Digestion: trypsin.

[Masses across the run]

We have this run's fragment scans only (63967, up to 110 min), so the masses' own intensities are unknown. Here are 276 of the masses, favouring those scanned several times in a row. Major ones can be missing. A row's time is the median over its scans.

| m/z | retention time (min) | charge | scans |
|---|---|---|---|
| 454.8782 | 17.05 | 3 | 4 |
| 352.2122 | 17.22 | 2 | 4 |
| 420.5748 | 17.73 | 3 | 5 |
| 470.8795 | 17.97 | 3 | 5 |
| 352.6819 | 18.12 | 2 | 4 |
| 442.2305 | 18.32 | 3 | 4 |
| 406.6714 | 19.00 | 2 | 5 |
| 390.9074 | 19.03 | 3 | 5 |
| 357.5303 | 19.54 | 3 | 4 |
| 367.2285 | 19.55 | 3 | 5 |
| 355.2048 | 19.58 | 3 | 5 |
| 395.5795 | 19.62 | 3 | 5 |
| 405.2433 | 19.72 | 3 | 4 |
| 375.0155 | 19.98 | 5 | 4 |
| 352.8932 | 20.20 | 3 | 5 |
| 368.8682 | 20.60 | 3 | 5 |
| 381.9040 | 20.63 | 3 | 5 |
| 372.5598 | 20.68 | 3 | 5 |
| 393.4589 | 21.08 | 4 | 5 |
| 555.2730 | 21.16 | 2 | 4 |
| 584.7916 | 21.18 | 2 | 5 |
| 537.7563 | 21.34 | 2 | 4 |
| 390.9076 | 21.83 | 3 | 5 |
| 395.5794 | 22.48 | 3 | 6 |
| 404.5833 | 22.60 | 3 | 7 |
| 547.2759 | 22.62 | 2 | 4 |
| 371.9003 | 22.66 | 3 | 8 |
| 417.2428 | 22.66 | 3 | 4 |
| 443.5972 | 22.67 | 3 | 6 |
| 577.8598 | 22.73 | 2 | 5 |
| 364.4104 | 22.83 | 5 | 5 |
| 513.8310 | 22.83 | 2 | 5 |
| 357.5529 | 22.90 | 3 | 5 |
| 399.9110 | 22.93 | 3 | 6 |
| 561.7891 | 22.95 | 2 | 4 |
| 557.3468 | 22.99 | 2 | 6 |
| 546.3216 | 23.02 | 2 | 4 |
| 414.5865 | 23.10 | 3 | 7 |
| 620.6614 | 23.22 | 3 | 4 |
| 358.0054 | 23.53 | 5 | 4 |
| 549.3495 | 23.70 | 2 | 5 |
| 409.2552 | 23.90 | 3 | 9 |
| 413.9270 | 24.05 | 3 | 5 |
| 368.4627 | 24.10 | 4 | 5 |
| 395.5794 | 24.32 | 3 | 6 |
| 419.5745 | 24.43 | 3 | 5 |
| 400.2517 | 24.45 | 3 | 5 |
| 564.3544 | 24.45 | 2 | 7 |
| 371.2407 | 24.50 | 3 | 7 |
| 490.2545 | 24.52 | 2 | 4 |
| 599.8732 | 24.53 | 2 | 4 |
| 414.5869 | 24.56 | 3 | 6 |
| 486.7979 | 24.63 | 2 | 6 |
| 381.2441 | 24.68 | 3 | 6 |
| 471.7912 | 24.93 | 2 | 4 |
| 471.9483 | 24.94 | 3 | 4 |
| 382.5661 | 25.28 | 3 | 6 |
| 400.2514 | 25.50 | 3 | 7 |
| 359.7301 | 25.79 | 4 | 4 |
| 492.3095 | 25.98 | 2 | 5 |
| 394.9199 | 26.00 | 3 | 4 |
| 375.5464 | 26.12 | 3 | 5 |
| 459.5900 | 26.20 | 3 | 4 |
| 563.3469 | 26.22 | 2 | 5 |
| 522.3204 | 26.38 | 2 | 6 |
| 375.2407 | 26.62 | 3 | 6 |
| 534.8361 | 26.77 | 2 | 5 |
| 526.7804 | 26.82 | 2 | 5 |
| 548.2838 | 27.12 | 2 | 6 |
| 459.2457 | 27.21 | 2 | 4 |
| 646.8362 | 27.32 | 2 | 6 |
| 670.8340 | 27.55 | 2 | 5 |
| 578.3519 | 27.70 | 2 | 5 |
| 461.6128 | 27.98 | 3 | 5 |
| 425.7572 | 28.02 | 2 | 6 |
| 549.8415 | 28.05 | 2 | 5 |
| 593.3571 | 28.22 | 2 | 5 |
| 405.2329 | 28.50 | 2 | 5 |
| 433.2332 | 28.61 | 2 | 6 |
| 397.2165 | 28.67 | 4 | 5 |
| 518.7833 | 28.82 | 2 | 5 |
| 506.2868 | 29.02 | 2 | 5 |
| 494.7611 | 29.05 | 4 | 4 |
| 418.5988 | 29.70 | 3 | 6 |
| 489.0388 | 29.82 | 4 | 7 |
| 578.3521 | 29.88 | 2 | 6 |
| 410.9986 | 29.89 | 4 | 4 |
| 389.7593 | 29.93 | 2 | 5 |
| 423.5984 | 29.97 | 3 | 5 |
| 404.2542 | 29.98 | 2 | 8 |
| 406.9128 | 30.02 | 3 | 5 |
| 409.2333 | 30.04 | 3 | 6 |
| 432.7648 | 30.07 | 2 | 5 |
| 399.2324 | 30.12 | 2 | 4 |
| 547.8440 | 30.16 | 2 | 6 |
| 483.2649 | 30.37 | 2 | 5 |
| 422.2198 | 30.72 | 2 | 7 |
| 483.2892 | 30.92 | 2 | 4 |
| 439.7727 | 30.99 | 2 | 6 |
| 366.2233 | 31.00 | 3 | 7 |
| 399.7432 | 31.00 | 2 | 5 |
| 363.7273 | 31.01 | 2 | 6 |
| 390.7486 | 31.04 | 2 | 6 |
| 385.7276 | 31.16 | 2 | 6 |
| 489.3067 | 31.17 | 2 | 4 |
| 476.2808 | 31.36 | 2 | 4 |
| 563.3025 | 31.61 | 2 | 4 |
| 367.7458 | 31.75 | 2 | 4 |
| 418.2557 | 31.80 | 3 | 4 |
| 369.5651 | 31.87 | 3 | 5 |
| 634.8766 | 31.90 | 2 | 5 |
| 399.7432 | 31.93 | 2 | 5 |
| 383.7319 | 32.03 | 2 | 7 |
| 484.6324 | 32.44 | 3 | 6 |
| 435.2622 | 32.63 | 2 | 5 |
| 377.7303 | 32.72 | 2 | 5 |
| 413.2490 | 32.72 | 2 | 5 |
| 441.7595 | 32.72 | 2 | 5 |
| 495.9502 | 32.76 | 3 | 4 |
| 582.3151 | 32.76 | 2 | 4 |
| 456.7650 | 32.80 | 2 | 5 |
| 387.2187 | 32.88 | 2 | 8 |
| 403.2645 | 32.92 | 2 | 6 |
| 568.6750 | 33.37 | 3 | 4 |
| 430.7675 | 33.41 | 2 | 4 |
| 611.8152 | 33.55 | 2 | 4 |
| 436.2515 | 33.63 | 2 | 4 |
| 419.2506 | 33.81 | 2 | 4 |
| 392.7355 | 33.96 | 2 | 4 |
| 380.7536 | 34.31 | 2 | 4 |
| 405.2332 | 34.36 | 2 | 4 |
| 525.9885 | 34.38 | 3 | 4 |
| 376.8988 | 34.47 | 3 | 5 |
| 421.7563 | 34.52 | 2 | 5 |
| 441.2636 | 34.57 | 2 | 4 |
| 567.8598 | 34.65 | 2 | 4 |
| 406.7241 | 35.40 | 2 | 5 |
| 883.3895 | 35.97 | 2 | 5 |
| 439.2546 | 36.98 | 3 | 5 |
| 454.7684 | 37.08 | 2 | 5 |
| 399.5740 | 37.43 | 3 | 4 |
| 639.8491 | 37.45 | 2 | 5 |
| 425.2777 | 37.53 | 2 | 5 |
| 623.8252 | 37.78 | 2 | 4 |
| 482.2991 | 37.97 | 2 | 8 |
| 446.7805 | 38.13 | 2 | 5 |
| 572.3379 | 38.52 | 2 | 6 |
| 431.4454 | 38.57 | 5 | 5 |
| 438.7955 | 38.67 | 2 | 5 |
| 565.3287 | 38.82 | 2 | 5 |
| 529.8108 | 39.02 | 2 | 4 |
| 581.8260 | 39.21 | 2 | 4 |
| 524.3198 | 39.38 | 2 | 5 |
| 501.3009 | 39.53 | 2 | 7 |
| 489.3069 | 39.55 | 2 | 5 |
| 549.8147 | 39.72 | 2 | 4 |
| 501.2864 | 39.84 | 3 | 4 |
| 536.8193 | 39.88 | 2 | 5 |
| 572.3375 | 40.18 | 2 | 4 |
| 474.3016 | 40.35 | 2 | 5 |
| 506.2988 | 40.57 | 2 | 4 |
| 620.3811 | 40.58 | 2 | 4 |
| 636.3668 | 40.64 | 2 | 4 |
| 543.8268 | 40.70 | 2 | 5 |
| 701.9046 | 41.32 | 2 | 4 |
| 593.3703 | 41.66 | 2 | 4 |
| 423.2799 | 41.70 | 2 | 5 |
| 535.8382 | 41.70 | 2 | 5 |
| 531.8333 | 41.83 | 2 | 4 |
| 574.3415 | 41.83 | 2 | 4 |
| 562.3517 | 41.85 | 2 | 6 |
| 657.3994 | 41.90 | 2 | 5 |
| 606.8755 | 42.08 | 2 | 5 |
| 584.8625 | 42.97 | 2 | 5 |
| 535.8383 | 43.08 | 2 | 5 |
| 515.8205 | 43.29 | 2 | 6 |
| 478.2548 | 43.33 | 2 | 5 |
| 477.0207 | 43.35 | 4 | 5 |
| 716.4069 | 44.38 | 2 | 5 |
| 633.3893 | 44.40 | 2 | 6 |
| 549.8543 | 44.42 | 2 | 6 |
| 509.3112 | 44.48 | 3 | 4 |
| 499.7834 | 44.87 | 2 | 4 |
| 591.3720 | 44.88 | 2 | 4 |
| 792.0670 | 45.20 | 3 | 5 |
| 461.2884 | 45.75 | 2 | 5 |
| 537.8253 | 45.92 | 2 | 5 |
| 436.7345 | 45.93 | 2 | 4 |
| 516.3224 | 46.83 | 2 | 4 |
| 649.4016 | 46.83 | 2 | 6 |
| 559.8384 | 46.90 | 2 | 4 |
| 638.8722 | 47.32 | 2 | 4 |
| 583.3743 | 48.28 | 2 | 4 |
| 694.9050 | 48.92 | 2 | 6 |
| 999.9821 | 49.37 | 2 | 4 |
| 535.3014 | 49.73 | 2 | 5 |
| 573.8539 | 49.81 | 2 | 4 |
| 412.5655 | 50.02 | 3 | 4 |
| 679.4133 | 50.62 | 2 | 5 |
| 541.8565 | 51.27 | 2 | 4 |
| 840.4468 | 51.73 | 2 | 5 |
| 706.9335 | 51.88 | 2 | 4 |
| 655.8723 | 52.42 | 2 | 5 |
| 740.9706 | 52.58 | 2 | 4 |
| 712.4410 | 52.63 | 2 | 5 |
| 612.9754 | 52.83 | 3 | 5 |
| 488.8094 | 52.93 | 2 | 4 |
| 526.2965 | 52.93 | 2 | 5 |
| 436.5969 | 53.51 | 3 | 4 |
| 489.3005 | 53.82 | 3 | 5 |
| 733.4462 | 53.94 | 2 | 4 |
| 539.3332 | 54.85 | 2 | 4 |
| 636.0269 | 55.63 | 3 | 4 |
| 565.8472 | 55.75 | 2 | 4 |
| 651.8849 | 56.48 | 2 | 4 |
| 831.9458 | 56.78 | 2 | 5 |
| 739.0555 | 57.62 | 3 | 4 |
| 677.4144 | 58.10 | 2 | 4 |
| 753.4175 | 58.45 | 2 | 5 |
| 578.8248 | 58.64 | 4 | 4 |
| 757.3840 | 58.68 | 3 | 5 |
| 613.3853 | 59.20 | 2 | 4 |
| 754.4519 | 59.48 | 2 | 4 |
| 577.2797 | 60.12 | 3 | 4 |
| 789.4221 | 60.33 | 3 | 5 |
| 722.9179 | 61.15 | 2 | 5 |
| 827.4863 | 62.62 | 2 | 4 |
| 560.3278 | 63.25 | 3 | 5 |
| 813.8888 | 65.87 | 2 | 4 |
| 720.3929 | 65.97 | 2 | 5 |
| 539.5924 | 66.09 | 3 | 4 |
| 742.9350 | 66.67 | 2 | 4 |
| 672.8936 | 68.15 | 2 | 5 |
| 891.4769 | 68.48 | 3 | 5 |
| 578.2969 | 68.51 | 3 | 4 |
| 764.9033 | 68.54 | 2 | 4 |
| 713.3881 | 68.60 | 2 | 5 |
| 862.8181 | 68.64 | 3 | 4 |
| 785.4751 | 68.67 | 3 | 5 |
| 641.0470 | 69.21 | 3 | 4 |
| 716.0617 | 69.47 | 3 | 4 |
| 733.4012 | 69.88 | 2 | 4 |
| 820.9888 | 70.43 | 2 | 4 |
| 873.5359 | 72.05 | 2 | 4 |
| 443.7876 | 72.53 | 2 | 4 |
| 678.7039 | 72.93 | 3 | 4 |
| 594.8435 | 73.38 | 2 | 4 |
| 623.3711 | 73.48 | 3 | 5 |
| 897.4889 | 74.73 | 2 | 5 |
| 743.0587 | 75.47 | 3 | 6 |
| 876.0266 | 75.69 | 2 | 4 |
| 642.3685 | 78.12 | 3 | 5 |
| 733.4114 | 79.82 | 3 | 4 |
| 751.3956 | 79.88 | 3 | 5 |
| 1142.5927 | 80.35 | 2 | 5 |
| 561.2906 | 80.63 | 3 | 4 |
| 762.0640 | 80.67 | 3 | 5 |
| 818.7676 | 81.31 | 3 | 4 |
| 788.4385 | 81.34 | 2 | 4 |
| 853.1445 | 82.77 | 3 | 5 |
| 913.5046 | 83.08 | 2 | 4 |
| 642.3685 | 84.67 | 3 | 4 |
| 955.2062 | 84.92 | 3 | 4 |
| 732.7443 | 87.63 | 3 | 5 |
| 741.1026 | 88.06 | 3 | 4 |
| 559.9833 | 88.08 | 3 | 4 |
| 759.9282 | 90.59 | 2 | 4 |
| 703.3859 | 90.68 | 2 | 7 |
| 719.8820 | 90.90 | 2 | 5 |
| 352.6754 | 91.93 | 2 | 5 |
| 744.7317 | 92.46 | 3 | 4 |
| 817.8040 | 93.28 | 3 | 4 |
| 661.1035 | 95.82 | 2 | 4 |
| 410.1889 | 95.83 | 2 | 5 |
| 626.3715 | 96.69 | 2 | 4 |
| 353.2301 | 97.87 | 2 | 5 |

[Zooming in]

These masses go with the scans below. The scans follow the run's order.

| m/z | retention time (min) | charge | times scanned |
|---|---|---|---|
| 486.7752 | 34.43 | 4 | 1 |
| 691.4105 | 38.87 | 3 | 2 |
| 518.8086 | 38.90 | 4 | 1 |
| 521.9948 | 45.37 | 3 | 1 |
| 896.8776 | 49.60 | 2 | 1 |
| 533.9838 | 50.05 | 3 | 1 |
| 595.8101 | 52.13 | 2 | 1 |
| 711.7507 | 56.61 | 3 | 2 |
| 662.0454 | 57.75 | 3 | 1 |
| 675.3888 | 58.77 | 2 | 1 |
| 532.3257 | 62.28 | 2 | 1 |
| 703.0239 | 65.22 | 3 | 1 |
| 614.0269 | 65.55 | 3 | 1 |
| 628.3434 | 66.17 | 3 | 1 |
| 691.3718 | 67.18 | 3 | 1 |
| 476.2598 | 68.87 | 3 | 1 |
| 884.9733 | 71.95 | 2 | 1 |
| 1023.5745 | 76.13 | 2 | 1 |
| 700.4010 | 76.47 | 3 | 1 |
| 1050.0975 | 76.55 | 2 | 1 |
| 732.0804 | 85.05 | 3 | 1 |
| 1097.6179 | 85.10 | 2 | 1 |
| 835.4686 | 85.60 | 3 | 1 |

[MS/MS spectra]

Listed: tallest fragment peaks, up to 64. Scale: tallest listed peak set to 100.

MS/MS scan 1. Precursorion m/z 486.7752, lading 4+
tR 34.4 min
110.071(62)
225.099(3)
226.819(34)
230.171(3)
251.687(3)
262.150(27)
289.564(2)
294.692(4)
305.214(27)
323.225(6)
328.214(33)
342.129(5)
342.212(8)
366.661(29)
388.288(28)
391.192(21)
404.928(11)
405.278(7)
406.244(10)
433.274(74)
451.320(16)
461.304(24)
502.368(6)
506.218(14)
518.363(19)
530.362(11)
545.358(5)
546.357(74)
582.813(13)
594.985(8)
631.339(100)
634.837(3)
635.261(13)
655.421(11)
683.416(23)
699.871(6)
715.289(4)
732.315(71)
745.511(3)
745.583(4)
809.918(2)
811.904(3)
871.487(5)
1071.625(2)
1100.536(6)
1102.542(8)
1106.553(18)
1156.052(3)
Identified fragments: 110.07 (immonium H) | 262.15 (y2) | 305.21 (intact tag) | 342.13 (int PED) | 342.21 (b3^2) | 366.66 (y6^2) | 391.19 (y3) | 404.93 (b5^3) | 405.28 (a1) | 433.27 (b1) | 502.37 (int PK[+304.2071]-CO) | 506.22 (y4) | 518.36 (a2) | 530.36 (int PK[+304.2071]) | 546.36 (b2) | 582.81 (y7^2) | 631.34 (y8^2) | 635.26 (y5) | 655.42 (b6^2) | 683.42 (b3) | 699.87 (y9^2) | 715.29 (y6-NH3) | 732.32 (y6) | 871.49 (int PK[+304.2071]PED)
Peptide: [+304.2071]-QLHPK[+304.2071]PEDESR, high

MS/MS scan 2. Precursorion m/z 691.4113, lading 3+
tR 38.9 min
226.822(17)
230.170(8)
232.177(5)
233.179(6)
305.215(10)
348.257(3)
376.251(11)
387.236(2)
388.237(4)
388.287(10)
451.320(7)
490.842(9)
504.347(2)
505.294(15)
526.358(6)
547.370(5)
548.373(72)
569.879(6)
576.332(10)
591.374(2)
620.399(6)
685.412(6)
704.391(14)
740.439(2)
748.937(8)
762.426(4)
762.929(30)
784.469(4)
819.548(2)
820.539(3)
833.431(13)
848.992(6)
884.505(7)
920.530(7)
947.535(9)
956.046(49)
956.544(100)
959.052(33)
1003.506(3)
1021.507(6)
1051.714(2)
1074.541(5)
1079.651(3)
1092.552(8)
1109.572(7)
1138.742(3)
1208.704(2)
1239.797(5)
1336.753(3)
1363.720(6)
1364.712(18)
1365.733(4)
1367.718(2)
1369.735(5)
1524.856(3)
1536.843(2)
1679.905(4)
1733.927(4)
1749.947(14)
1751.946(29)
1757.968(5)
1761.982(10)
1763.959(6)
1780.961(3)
Identified fragments: 305.22 (intact tag) | 348.26 (a1) | 376.25 (b1) | 451.32 (y1) | 490.84 (y3^2) | 505.29 (b2) | 526.36 (y4^2) | 548.37 (y2) | 569.88 (y5^2) | 576.33 (b3) | 620.40 (y6^2) | 685.41 (precursor-H2O^3) | 704.39 (b4) | 740.44 (y8-NH3^2) | 762.93 (b9^2) | 784.47 (y9^2) | 833.43 (b5) | 848.99 (y10^2) | 1003.51 (b7-H2O) | 1021.51 (b7) | 1051.71 (y4) | 1074.54 (b8-H2O) | 1092.55 (b8) | 1138.74 (y5) | 1239.80 (y6) | 1524.86 (b9)
Peptide: [+304.2071]-AEAQETSAK[+304.2071]PK[+304.2071], high

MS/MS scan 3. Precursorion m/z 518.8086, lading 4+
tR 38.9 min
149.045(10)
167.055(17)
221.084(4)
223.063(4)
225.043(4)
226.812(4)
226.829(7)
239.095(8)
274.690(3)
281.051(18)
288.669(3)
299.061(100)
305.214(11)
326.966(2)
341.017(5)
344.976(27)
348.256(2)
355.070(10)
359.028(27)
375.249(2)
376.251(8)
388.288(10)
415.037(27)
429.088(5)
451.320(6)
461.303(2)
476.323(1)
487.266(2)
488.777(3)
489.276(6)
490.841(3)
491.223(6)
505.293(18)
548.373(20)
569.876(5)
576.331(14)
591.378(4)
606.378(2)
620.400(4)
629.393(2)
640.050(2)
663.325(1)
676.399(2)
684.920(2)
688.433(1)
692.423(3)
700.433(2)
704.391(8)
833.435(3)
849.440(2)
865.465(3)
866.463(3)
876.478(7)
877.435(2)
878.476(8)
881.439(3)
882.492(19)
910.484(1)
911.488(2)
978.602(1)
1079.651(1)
The same neutral mass as scan 2, at another charge and at about the same time. Recurring here: that scan's b3, b4, b5, y1, y2, y3^2, y5^2 and y6^2.
Identified fragments: 274.69 (y2^2) | 305.21 (intact tag) | 348.26 (a1) | 376.25 (b1) | 451.32 (y1) | 490.84 (y3^2) | 505.29 (b2) | 548.37 (y2) | 569.88 (y5^2) | 576.33 (b3) | 620.40 (y6^2) | 676.40 (a4) | 684.92 (y7^2) | 704.39 (b4) | 833.44 (b5)
Peptide: [+304.2071]-AEAQETSAK[+304.2071]PK[+304.2071], high

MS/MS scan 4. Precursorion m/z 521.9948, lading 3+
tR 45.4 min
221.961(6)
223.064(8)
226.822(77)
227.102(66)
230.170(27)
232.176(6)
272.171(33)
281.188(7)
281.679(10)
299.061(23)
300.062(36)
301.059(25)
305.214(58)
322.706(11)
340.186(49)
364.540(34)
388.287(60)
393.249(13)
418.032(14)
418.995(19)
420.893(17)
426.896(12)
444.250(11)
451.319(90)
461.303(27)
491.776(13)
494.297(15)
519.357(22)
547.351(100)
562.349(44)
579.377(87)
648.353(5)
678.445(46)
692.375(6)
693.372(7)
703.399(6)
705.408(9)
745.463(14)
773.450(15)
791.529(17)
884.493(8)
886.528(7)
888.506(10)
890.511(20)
Identified fragments: 281.68 (y2-NH3^2) | 305.21 (intact tag) | 322.71 (b3^2) | 340.19 (int PEL) | 451.32 (y1) | 519.36 (a2) | 547.35 (b2) | 562.35 (y2-NH3) | 579.38 (y2) | 678.45 (y3) | 773.45 (b4) | 791.53 (y4) | 886.53 (b5)
Peptide: NK[+304.2071]PELVQK[+304.2071], high

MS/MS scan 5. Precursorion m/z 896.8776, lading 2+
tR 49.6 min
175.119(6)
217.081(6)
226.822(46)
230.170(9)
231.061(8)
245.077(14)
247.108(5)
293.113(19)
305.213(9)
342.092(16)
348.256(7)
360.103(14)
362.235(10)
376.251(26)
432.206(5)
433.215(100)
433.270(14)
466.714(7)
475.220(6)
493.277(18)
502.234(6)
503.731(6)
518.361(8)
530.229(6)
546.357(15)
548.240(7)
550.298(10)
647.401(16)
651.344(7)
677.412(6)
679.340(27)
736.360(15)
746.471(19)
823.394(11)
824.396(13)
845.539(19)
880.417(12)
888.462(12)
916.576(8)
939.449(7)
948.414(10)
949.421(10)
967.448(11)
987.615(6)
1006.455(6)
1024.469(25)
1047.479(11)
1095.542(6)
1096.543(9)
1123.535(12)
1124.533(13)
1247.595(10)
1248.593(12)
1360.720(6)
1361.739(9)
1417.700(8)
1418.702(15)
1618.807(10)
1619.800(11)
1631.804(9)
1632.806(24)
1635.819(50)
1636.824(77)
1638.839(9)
Identified fragments: 293.11 (y2-H2O) | 305.21 (intact tag) | 362.24 (b1) | 493.28 (b2) | 550.30 (b3) | 651.34 (a4) | 679.34 (b4) | 736.36 (b5) | 823.39 (b6) | 880.42 (b7) | 939.45 (a8) | 967.45 (b8) | 1006.46 (b9-H2O) | 1024.47 (b9) | 1095.54 (a10) | 1123.54 (b10) | 1124.53 (b10 M+1)
Peptide: [+304.2071]-GMGEGSGSGVEDDEY, high

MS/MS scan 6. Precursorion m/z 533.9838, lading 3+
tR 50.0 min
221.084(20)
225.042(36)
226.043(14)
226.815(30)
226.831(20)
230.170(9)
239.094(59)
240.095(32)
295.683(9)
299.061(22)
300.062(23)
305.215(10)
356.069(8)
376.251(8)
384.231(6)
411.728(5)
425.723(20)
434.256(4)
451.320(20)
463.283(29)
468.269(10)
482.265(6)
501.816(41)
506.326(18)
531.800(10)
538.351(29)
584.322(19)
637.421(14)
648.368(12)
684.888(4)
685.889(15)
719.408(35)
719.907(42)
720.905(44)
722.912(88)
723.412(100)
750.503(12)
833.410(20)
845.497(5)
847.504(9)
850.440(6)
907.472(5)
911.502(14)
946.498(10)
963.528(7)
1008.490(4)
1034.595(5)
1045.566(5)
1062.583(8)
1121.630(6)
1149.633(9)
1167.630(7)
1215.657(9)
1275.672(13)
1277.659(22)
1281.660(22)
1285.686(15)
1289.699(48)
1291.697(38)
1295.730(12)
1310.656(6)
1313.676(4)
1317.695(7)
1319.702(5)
Identified fragments: 295.68 (b2^2) | 305.22 (intact tag) | 425.72 (b4^2) | 434.26 (b1) | 451.32 (y1) | 482.27 (b5^2) | 531.80 (b6^2) | 538.35 (y2) | 637.42 (y3) | 750.50 (y4) | 833.41 (b4-NH3) | 850.44 (b4) | 946.50 (b5-NH3) | 963.53 (b5) | 1034.60 (a6) | 1045.57 (b6-NH3) | 1062.58 (b6) | 1121.63 (a7) | 1149.63 (b7)
Peptide: [+304.2071]-ERMEIVSK[+304.2071], high

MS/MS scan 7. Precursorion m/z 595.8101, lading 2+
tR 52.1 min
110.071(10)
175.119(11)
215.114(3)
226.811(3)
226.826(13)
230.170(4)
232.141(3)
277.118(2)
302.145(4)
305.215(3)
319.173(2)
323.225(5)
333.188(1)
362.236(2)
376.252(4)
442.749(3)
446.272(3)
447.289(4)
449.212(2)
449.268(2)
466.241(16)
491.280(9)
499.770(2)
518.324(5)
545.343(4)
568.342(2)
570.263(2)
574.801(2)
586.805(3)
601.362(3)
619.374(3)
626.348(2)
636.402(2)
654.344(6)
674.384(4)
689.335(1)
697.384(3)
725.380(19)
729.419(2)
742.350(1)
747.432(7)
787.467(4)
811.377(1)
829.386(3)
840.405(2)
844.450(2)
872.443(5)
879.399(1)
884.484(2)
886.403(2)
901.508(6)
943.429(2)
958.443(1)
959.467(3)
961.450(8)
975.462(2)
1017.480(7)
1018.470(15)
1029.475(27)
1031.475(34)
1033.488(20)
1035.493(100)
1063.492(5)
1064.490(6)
Identified fragments: 175.12 (y1) | 215.11 (y2-NH3) | 232.14 (y2) | 302.15 (y3-NH3) | 305.22 (intact tag) | 319.17 (y3) | 362.24 (b1) | 449.21 (y4-NH3) | 449.27 (b2) | 466.24 (y4) | 568.34 (a3) | 586.81 (precursor-H2O^2) | 697.38 (a4) | 725.38 (b4) | 742.35 (y6) | 811.38 (y7-H2O) | 829.39 (y7) | 844.45 (a5) | 872.44 (b5)
Peptide: [+304.2071]-GSFEFSGR, high
Likely also present: [+304.2071]-AAATQHNLEVLASR (3+), giving 333.19 (y3) | 446.27 (y4) | 447.29 (b2) | 518.32 (b3) | 545.34 (y5) | 619.37 (b4) | 674.38 (y6) | 747.43 (b5) | 787.47 (y7) | 901.51 (y8)

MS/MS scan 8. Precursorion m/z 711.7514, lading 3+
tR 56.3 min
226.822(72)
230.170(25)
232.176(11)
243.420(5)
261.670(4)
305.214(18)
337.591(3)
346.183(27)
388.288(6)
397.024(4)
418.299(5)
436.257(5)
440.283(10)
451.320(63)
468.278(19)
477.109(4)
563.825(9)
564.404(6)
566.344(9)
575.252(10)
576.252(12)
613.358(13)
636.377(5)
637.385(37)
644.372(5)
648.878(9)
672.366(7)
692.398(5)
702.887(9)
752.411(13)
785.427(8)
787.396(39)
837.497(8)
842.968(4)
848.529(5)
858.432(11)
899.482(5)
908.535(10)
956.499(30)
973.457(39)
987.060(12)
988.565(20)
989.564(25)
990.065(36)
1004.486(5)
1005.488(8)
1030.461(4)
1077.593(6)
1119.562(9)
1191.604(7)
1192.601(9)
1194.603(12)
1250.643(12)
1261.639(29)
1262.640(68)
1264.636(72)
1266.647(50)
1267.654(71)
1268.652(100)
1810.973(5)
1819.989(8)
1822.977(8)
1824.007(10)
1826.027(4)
Identified fragments: 305.21 (intact tag) | 436.26 (b1) | 451.32 (y1) | 563.83 (b4^2) | 564.40 (y2) | 613.36 (b5^2) | 648.88 (b6^2) | 692.40 (b7^2) | 785.43 (b9^2) | 837.50 (y5) | 908.54 (y6)
Peptide: [+304.2071]-MK[+304.2071]EEVASGQ[+0.9840]IK[+304.2071], medium

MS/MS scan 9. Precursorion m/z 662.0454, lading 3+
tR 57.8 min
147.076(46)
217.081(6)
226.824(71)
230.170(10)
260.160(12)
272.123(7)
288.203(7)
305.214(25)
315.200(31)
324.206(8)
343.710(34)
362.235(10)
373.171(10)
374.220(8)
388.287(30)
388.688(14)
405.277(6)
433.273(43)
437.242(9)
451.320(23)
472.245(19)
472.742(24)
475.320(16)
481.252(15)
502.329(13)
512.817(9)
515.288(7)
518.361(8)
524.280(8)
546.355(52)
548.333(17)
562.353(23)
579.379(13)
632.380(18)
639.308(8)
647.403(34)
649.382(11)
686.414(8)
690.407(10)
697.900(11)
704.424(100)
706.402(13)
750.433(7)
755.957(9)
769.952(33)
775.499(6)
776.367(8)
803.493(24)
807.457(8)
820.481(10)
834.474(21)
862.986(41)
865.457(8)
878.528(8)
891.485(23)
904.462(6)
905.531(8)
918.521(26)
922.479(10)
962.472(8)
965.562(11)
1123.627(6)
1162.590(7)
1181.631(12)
Identified fragments: 147.08 (y1) | 217.08 (int DT) | 260.16 (y2) | 272.12 (int GVD) | 305.21 (intact tag) | 362.24 (b1) | 373.17 (int TGVD) | 405.28 (a2) | 433.27 (b2) | 518.36 (a3) | 546.36 (b3) | 562.35 (int K[+304.2071]E) | 647.40 (b4) | 649.38 (int SK[+304.2071]E) | 686.41 (b5-H2O) | 704.42 (b5) | 706.40 (int SK[+304.2071]EG) | 750.43 (int TSK[+304.2071]E) | 769.95 (b10^2) | 775.50 (a6) | 803.49 (b6) | 834.47 (b11^2) | 862.99 (b12^2) | 878.53 (y5) | 918.52 (b7) | 965.56 (y6) | 1181.63 (y8)
Peptide: [+304.2071]-GAITGVDTSK[+304.2071]EGLQ, high

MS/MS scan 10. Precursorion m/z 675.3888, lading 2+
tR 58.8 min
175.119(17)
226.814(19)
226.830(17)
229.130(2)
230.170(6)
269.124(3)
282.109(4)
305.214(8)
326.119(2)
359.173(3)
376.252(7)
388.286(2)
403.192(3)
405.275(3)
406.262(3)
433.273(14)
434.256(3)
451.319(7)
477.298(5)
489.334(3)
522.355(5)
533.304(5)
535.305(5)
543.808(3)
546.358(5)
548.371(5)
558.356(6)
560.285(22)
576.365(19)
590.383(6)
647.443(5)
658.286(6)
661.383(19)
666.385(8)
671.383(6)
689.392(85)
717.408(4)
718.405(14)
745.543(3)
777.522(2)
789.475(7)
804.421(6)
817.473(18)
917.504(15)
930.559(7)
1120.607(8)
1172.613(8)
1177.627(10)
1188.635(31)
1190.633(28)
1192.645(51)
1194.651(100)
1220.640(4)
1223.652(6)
Identified fragments: 175.12 (y1) | 229.13 (y2-NH3) | 305.21 (intact tag) | 403.19 (y4-NH3) | 405.28 (a1) | 433.27 (b1) | 533.30 (y5) | 546.36 (b2) | 661.38 (b3) | 666.39 (precursor-H2O^2) | 671.38 (y7-H2O) | 689.39 (y7) | 718.41 (b4) | 789.48 (a5) | 804.42 (y8) | 817.47 (b5) | 917.50 (y9) | 930.56 (b6)
Peptide: [+304.2071]-QLDGVLSSAR, high

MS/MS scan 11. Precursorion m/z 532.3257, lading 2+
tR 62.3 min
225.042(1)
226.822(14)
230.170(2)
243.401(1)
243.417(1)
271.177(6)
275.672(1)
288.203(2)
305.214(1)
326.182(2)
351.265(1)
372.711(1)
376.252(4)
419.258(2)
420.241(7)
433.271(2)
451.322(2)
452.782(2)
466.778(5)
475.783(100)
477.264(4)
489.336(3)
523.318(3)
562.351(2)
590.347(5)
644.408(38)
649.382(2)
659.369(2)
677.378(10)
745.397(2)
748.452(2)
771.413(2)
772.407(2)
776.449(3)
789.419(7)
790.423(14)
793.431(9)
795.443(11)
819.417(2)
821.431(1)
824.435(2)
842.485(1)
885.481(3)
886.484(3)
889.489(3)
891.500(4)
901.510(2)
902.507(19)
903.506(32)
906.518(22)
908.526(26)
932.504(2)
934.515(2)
Identified fragments: 271.18 (y2-NH3) | 288.20 (y2) | 305.21 (intact tag) | 420.24 (b1) | 466.78 (b6^2) | 477.26 (b2) | 523.32 (precursor-H2O^2) | 562.35 (a3) | 590.35 (b3) | 644.41 (y6) | 649.38 (a4) | 659.37 (b4-H2O) | 677.38 (b4) | 748.45 (a5) | 776.45 (b5)
Peptide: [+304.2071]-DGLSVRI, high

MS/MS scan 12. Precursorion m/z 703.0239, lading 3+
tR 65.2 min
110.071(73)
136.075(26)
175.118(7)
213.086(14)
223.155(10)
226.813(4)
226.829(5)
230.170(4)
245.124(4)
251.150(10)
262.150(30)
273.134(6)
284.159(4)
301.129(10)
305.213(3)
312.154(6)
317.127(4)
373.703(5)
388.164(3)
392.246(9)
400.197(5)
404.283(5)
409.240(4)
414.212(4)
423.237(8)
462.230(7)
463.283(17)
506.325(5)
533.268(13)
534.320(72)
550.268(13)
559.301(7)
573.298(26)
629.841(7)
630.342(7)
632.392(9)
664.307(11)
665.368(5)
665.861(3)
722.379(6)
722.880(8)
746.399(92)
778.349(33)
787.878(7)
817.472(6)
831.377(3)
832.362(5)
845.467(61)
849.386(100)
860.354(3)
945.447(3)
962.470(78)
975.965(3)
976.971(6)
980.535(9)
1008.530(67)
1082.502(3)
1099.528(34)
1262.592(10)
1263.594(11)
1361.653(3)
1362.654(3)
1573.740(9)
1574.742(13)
Identified fragments: 110.07 (immonium H) | 136.08 (immonium Y) | 175.12 (y1) | 213.09 (int PD) | 223.16 (int HL-CO) | 245.12 (y2-NH3) | 251.15 (int HL) | 262.15 (y2) | 273.13 (int YH-CO) | 301.13 (int YH) | 305.21 (intact tag) | 312.15 (int PDV) | 317.13 (int ANM) | 388.16 (int ANMA) | 392.25 (b1) | 400.20 (int VYH) | 414.21 (int YHL) | 462.23 (y4) | 463.28 (b2) | 506.33 (a3) | 533.27 (y5) | 534.32 (b3) | 550.27 (y10^2) | 573.30 (b8^2) | 629.84 (b9^2) | 630.34 (b9^2 M+1) | 664.31 (y6) | 722.38 (b11^2) | 722.88 (b11^2 M+1) | 746.40 (b5) | 778.35 (y7) | 817.47 (a6) | 831.38 (y8-H2O) | 832.36 (y8-NH3) | 845.47 (b6) | 849.39 (y8) | 945.45 (y9-NH3) | 962.47 (y9) | 980.54 (a7) | 1008.53 (b7) | 1082.50 (y10-NH3) | 1099.53 (y10) | 1262.59 (y11) | 1263.59 (y11 M+1) | 1361.65 (y12) | 1362.65 (y12 M+1) | 1573.74 (y14) | 1574.74 (y14 M+1)
Peptide: [+304.2071]-SAAPDVYHLANMAAESR, high

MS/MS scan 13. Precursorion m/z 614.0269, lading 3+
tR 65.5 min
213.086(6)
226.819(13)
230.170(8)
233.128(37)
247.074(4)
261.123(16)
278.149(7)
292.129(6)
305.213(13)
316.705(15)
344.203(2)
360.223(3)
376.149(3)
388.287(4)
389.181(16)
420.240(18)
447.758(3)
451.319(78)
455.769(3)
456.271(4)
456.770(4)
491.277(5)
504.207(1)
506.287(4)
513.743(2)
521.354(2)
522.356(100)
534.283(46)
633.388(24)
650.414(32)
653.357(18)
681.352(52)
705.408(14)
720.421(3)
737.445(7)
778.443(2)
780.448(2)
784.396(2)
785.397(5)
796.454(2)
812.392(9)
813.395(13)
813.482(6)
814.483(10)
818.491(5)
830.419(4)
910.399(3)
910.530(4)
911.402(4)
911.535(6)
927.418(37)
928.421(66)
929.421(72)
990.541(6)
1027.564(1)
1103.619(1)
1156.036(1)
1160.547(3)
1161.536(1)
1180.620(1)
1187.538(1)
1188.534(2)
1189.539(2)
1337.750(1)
Identified fragments: 305.21 (intact tag) | 360.22 (y4-H2O^2) | 451.32 (y1) | 491.28 (b2) | 522.36 (y2) | 705.41 (b4) | 720.42 (y4-NH3) | 737.45 (y4) | 818.49 (b5) | 990.54 (b7) | 1103.62 (b8)
Peptide: [+304.2071]-GELTLDGINTAK[+304.2071], high
Likely also present: [+304.2071]-DNFMDPYQAK[+304.2071] (3+), giving 534.28 (b2) | 650.41 (y3) | 681.35 (b3) | 812.39 (b4) | 813.48 (y4) | 910.53 (y5) | 927.42 (b5) | 1187.54 (b7)

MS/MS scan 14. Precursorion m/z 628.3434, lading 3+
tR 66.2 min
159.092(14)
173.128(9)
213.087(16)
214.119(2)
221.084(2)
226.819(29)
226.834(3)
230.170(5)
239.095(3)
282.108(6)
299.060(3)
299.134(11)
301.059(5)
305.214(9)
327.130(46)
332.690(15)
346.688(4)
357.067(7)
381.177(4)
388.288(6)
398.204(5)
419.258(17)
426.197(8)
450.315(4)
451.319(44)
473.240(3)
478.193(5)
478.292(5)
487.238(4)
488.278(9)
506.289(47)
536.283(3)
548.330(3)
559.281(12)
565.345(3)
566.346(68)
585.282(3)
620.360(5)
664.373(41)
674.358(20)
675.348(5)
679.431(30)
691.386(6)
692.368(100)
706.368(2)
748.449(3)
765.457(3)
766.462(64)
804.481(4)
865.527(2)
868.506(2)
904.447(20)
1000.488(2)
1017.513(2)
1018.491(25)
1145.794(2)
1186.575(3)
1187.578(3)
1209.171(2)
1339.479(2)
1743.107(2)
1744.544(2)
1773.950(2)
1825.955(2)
Identified fragments: 159.09 (immonium W) | 213.09 (int PD) | 214.12 (int NV) | 305.21 (intact tag) | 327.13 (int PDN) | 419.26 (b1) | 426.20 (int PDNV) | 451.32 (y1) | 478.29 (a2) | 488.28 (b2-H2O) | 506.29 (b2) | 548.33 (y2-H2O) | 566.35 (y2) | 664.37 (a3) | 674.36 (b3-H2O) | 675.35 (b3-NH3) | 679.43 (y3) | 692.37 (b3) | 748.45 (y4-H2O) | 766.46 (y4) | 865.53 (y5) | 904.45 (b5) | 1000.49 (b6-H2O) | 1018.49 (b6) | 1186.58 (b8-H2O) | 1187.58 (b8-H2O M+1)
Peptide: [+304.2071]-NSWPDNVSLDK[+304.2071], high

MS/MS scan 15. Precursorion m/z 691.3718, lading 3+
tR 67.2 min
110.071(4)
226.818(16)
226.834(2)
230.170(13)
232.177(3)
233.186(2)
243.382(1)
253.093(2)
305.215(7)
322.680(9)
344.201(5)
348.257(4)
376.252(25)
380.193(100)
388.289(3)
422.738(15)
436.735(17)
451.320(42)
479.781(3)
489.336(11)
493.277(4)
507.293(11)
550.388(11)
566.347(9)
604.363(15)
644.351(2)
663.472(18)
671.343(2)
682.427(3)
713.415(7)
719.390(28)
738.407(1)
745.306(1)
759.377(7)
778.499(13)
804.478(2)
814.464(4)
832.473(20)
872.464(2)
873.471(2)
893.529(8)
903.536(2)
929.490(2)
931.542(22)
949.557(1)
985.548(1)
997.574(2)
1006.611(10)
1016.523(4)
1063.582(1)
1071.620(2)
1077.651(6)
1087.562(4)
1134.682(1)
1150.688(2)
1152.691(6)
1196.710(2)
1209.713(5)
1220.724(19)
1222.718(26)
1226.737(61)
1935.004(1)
Identified fragments: 110.07 (immonium H) | 253.09 (int HD) | 305.22 (intact tag) | 322.68 (b3^2) | 348.26 (a1) | 376.25 (b1) | 380.19 (b4^2) | 436.74 (b5^2) | 451.32 (y1) | 493.28 (b6^2) | 507.29 (b2) | 566.35 (y2) | 644.35 (b3) | 671.34 (b10-H2O^2) | 713.42 (y3) | 759.38 (b4) | 814.46 (y4) | 872.46 (b5) | 873.47 (b5 M+1) | 929.49 (y5) | 985.55 (b6) | 1016.52 (y6) | 1087.56 (y7)
Peptide: [+304.2071]-AMHDIIASDTFDK[+304.2071], high
Likely also present: [+304.2071]-ALDDLVK[+304.2071] (2+), giving 489.34 (b2) | 550.39 (y2) | 604.36 (b3) | 663.47 (y3) | 719.39 (b4) | 778.50 (y4) | 832.47 (b5) | 893.53 (y5) | 931.54 (b6) | 1006.61 (y6)

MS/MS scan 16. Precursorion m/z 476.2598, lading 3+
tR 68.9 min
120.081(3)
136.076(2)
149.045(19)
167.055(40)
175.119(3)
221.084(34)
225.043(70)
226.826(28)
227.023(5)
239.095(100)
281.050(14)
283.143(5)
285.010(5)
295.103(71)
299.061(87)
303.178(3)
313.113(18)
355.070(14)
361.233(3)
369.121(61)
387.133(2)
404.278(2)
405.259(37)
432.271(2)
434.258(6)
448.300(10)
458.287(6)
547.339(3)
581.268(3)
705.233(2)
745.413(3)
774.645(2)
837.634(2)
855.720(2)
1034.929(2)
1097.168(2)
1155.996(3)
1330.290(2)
Identified fragments: 136.08 (immonium Y) | 175.12 (y1) | 303.18 (y2) | 434.26 (b1) | 547.34 (b2) | 581.27 (y4)
Peptide: [+304.2071]-EIWIYDQR, fairly high

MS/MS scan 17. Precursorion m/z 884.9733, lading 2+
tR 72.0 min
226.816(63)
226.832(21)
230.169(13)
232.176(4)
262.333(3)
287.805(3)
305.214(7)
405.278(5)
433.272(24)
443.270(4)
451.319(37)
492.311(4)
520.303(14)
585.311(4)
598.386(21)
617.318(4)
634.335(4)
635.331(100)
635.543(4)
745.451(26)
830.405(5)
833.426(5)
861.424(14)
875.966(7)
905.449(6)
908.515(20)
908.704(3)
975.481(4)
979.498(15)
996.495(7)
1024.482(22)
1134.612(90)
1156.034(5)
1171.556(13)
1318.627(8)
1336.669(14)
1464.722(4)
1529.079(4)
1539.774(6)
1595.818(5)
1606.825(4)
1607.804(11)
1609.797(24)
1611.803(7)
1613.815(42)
Identified fragments: 305.21 (intact tag) | 405.28 (a1) | 433.27 (b1) | 451.32 (y1) | 492.31 (a2) | 520.30 (b2) | 598.39 (y2) | 617.32 (b3-H2O) | 635.33 (b3) | 745.45 (y3) | 833.43 (a5) | 861.42 (b5) | 875.97 (precursor-H2O^2) | 908.52 (y4) | 996.50 (a6) | 1024.48 (b6) | 1134.61 (y6) | 1171.56 (b7) | 1318.63 (b8) | 1336.67 (y8)
Peptide: [+304.2071]-QSDPEYFFK[+304.2071], high

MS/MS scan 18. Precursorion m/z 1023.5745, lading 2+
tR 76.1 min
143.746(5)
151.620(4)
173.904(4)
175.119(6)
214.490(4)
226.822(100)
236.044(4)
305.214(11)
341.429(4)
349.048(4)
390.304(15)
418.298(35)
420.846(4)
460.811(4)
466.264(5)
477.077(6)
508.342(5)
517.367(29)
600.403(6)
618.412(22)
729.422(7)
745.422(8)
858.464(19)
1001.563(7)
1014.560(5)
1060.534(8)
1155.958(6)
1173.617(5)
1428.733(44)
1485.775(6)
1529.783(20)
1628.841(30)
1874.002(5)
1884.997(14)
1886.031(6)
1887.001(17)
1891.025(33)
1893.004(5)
Identified fragments: 175.12 (y1) | 305.21 (intact tag) | 390.30 (a1) | 418.30 (b1) | 517.37 (b2) | 600.40 (b3-H2O) | 618.41 (b3) | 729.42 (y6) | 858.46 (y7) | 1014.56 (precursor-H2O^2) | 1060.53 (y9) | 1173.62 (y10) | 1428.73 (y13) | 1529.78 (y14) | 1628.84 (y15)
Peptide: [+304.2071]-IVTPGTISDEALLQER, high

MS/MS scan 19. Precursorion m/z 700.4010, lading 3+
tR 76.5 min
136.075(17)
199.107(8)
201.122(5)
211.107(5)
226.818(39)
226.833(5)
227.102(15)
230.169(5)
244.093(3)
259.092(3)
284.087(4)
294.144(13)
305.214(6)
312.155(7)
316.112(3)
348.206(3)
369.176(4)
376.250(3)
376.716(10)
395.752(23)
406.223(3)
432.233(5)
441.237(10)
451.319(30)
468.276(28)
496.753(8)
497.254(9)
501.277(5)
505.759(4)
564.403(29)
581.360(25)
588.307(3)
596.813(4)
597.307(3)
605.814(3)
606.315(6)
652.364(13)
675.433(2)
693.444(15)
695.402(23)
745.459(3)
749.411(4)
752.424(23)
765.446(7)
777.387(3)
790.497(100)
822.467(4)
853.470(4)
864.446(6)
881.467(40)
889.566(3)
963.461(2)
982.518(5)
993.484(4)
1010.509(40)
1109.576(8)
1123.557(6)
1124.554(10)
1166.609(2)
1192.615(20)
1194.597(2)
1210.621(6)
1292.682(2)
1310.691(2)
Identified fragments: 136.08 (immonium Y) | 199.11 (int PE-CO) | 201.12 (int VT) | 227.10 (int PE) | 259.09 (int EE) | 305.21 (intact tag) | 316.11 (int GEE) | 395.75 (y4^2) | 451.32 (y1) | 468.28 (b1) | 564.40 (y2) | 581.36 (b2) | 675.43 (y3-H2O) | 693.44 (y3) | 695.40 (b3) | 752.42 (b4) | 790.50 (y4) | 853.47 (a5) | 864.45 (b5-NH3) | 881.47 (b5) | 889.57 (y5) | 982.52 (a6) | 993.48 (b6-NH3) | 1010.51 (b6) | 1109.58 (b7) | 1192.62 (b8-H2O) | 1210.62 (b8)
Peptide: [+304.2071]-YLNGEEVTVPELK[+304.2071], high

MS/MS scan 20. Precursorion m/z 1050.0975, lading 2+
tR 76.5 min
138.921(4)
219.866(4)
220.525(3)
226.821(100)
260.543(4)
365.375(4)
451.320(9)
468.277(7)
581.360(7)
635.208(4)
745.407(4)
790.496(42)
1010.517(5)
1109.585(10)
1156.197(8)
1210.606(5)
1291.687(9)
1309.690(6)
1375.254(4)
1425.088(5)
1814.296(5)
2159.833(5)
The same neutral mass as scan 19, at another charge and at about the same time. The peaks in common include that scan's b1, b2, b6, b7, y1 and y4.
Identified fragments: 451.32 (y1) | 468.28 (b1) | 581.36 (b2) | 790.50 (y4) | 1010.52 (b6) | 1109.59 (b7) | 1291.69 (b9-H2O) | 1309.69 (b9)
Peptide: [+304.2071]-YLNGEEVTVPELK[+304.2071], high

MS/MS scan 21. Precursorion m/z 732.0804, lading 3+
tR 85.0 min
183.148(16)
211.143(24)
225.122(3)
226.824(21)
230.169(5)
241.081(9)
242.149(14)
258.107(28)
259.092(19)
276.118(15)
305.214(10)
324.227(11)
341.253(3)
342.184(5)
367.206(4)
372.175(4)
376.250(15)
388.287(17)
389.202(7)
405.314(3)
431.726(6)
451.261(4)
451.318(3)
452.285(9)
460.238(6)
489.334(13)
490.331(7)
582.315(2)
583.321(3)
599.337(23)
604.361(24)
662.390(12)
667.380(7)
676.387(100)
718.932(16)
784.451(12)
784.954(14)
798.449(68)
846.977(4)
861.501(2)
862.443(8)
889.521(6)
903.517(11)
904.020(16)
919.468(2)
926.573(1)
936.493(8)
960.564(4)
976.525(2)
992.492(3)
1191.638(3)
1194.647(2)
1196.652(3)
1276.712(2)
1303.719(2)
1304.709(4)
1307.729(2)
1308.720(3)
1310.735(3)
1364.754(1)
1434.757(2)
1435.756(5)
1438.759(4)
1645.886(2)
Identified fragments: 183.15 (int PL-CO) | 211.14 (int PL) | 242.15 (int LQ) | 258.11 (y2-H2O) | 259.09 (y2-NH3) | 276.12 (y2) | 305.21 (intact tag) | 324.23 (int PLL) | 342.18 (int LMP) | 372.18 (y3-NH3) | 376.25 (b1) | 389.20 (y3) | 452.29 (int PLLQ) | 489.33 (b2) | 490.33 (int GK[+304.2071]) | 582.32 (y5-NH3) | 599.34 (y5) | 604.36 (b3) | 667.38 (b7-H2O^2) | 676.39 (b7^2) | 798.45 (b9^2) | 846.98 (b10^2) | 862.44 (b5) | 903.52 (b11^2) | 904.02 (b11^2 M+1) | 919.47 (b6)
Peptide: [+304.2071]-ALDEEGK[+304.2071]LMPLLQE, high

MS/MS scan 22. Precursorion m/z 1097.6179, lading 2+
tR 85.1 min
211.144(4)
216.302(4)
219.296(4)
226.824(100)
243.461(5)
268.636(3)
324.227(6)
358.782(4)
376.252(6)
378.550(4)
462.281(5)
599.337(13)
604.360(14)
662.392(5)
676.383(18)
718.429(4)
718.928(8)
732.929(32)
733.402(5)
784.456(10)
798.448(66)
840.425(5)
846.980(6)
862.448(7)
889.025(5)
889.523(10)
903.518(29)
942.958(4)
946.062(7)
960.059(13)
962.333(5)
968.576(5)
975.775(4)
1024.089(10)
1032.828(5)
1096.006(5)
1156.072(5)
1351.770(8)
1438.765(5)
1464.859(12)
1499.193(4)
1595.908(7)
The same neutral mass as scan 21, at another charge and at about the same time. Recurring here: that scan's b1, b3, b5, b7^2, b9^2, b10^2, b11^2 and y5.
Identified fragments: 211.14 (int PL) | 324.23 (int PLL) | 376.25 (b1) | 599.34 (y5) | 604.36 (b3) | 676.38 (b7^2) | 732.93 (b8^2) | 733.40 (b4) | 798.45 (b9^2) | 846.98 (b10^2) | 862.45 (b5) | 903.52 (b11^2) | 960.06 (b12^2) | 1024.09 (b13^2) | 1351.77 (b7) | 1464.86 (b8) | 1595.91 (b9)
Peptide: [+304.2071]-ALDEEGK[+304.2071]LMPLLQE, high

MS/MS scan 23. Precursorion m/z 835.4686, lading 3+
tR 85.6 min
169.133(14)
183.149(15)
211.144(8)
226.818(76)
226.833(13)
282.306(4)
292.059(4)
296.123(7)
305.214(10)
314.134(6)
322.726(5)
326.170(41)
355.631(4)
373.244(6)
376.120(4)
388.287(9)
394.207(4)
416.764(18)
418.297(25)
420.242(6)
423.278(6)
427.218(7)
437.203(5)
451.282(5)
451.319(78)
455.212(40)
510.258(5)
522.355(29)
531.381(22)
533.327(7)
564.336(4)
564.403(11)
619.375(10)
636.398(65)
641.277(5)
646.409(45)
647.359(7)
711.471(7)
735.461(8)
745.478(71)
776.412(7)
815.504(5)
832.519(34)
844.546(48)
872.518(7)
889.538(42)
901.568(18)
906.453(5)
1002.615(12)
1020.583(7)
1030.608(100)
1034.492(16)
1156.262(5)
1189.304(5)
Identified fragments: 183.15 (int PI-CO) | 211.14 (int PI) | 305.21 (intact tag) | 326.17 (int PID) | 376.12 (int DEM) | 416.76 (y5^2) | 418.30 (b1) | 451.32 (y1) | 455.21 (int EPID) | 522.36 (y2) | 531.38 (b2) | 619.38 (y3-NH3) | 636.40 (y3) | 646.41 (b3) | 735.46 (y4) | 745.48 (b4) | 832.52 (y5) | 844.55 (b5) | 872.52 (y6-NH3) | 889.54 (y6) | 901.57 (b6) | 1002.62 (a7) | 1020.58 (y7) | 1030.61 (b7)
Peptide: [+304.2071]-IIN[+0.9840]VVGEPIDEMGPVNAK[+304.2071], high

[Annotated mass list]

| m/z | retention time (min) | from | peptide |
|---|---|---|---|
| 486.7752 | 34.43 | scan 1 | [+304.2071]-QLHPK[+304.2071]PEDESR |
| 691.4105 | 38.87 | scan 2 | [+304.2071]-AEAQETSAK[+304.2071]PK[+304.2071] |
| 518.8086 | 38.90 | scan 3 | [+304.2071]-AEAQETSAK[+304.2071]PK[+304.2071] |
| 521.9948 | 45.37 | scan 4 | NK[+304.2071]PELVQK[+304.2071] |
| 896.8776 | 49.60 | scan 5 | [+304.2071]-GMGEGSGSGVEDDEY |
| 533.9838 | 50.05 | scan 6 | [+304.2071]-ERMEIVSK[+304.2071] |
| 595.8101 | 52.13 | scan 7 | [+304.2071]-GSFEFSGR |
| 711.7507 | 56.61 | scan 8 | [+304.2071]-MK[+304.2071]EEVASGQ[+0.9840]IK[+304.2071] (uncertain) |
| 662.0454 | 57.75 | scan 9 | [+304.2071]-GAITGVDTSK[+304.2071]EGLQ |
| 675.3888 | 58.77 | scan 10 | [+304.2071]-QLDGVLSSAR |
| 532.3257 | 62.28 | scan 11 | [+304.2071]-DGLSVRI |
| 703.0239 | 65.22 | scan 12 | [+304.2071]-SAAPDVYHLANMAAESR |
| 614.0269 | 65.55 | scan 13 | [+304.2071]-GELTLDGINTAK[+304.2071] |
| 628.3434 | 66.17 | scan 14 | [+304.2071]-NSWPDNVSLDK[+304.2071] |
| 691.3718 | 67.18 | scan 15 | [+304.2071]-AMHDIIASDTFDK[+304.2071] |
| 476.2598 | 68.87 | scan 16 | [+304.2071]-EIWIYDQR |
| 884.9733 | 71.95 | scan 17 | [+304.2071]-QSDPEYFFK[+304.2071] |
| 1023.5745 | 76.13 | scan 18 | [+304.2071]-IVTPGTISDEALLQER |
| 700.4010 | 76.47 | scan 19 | [+304.2071]-YLNGEEVTVPELK[+304.2071] |
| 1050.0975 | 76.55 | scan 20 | [+304.2071]-YLNGEEVTVPELK[+304.2071] |
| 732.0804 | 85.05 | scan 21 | [+304.2071]-ALDEEGK[+304.2071]LMPLLQE |
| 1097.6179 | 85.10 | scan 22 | [+304.2071]-ALDEEGK[+304.2071]LMPLLQE |
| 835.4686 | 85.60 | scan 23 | [+304.2071]-IIN[+0.9840]VVGEPIDEMGPVNAK[+304.2071] |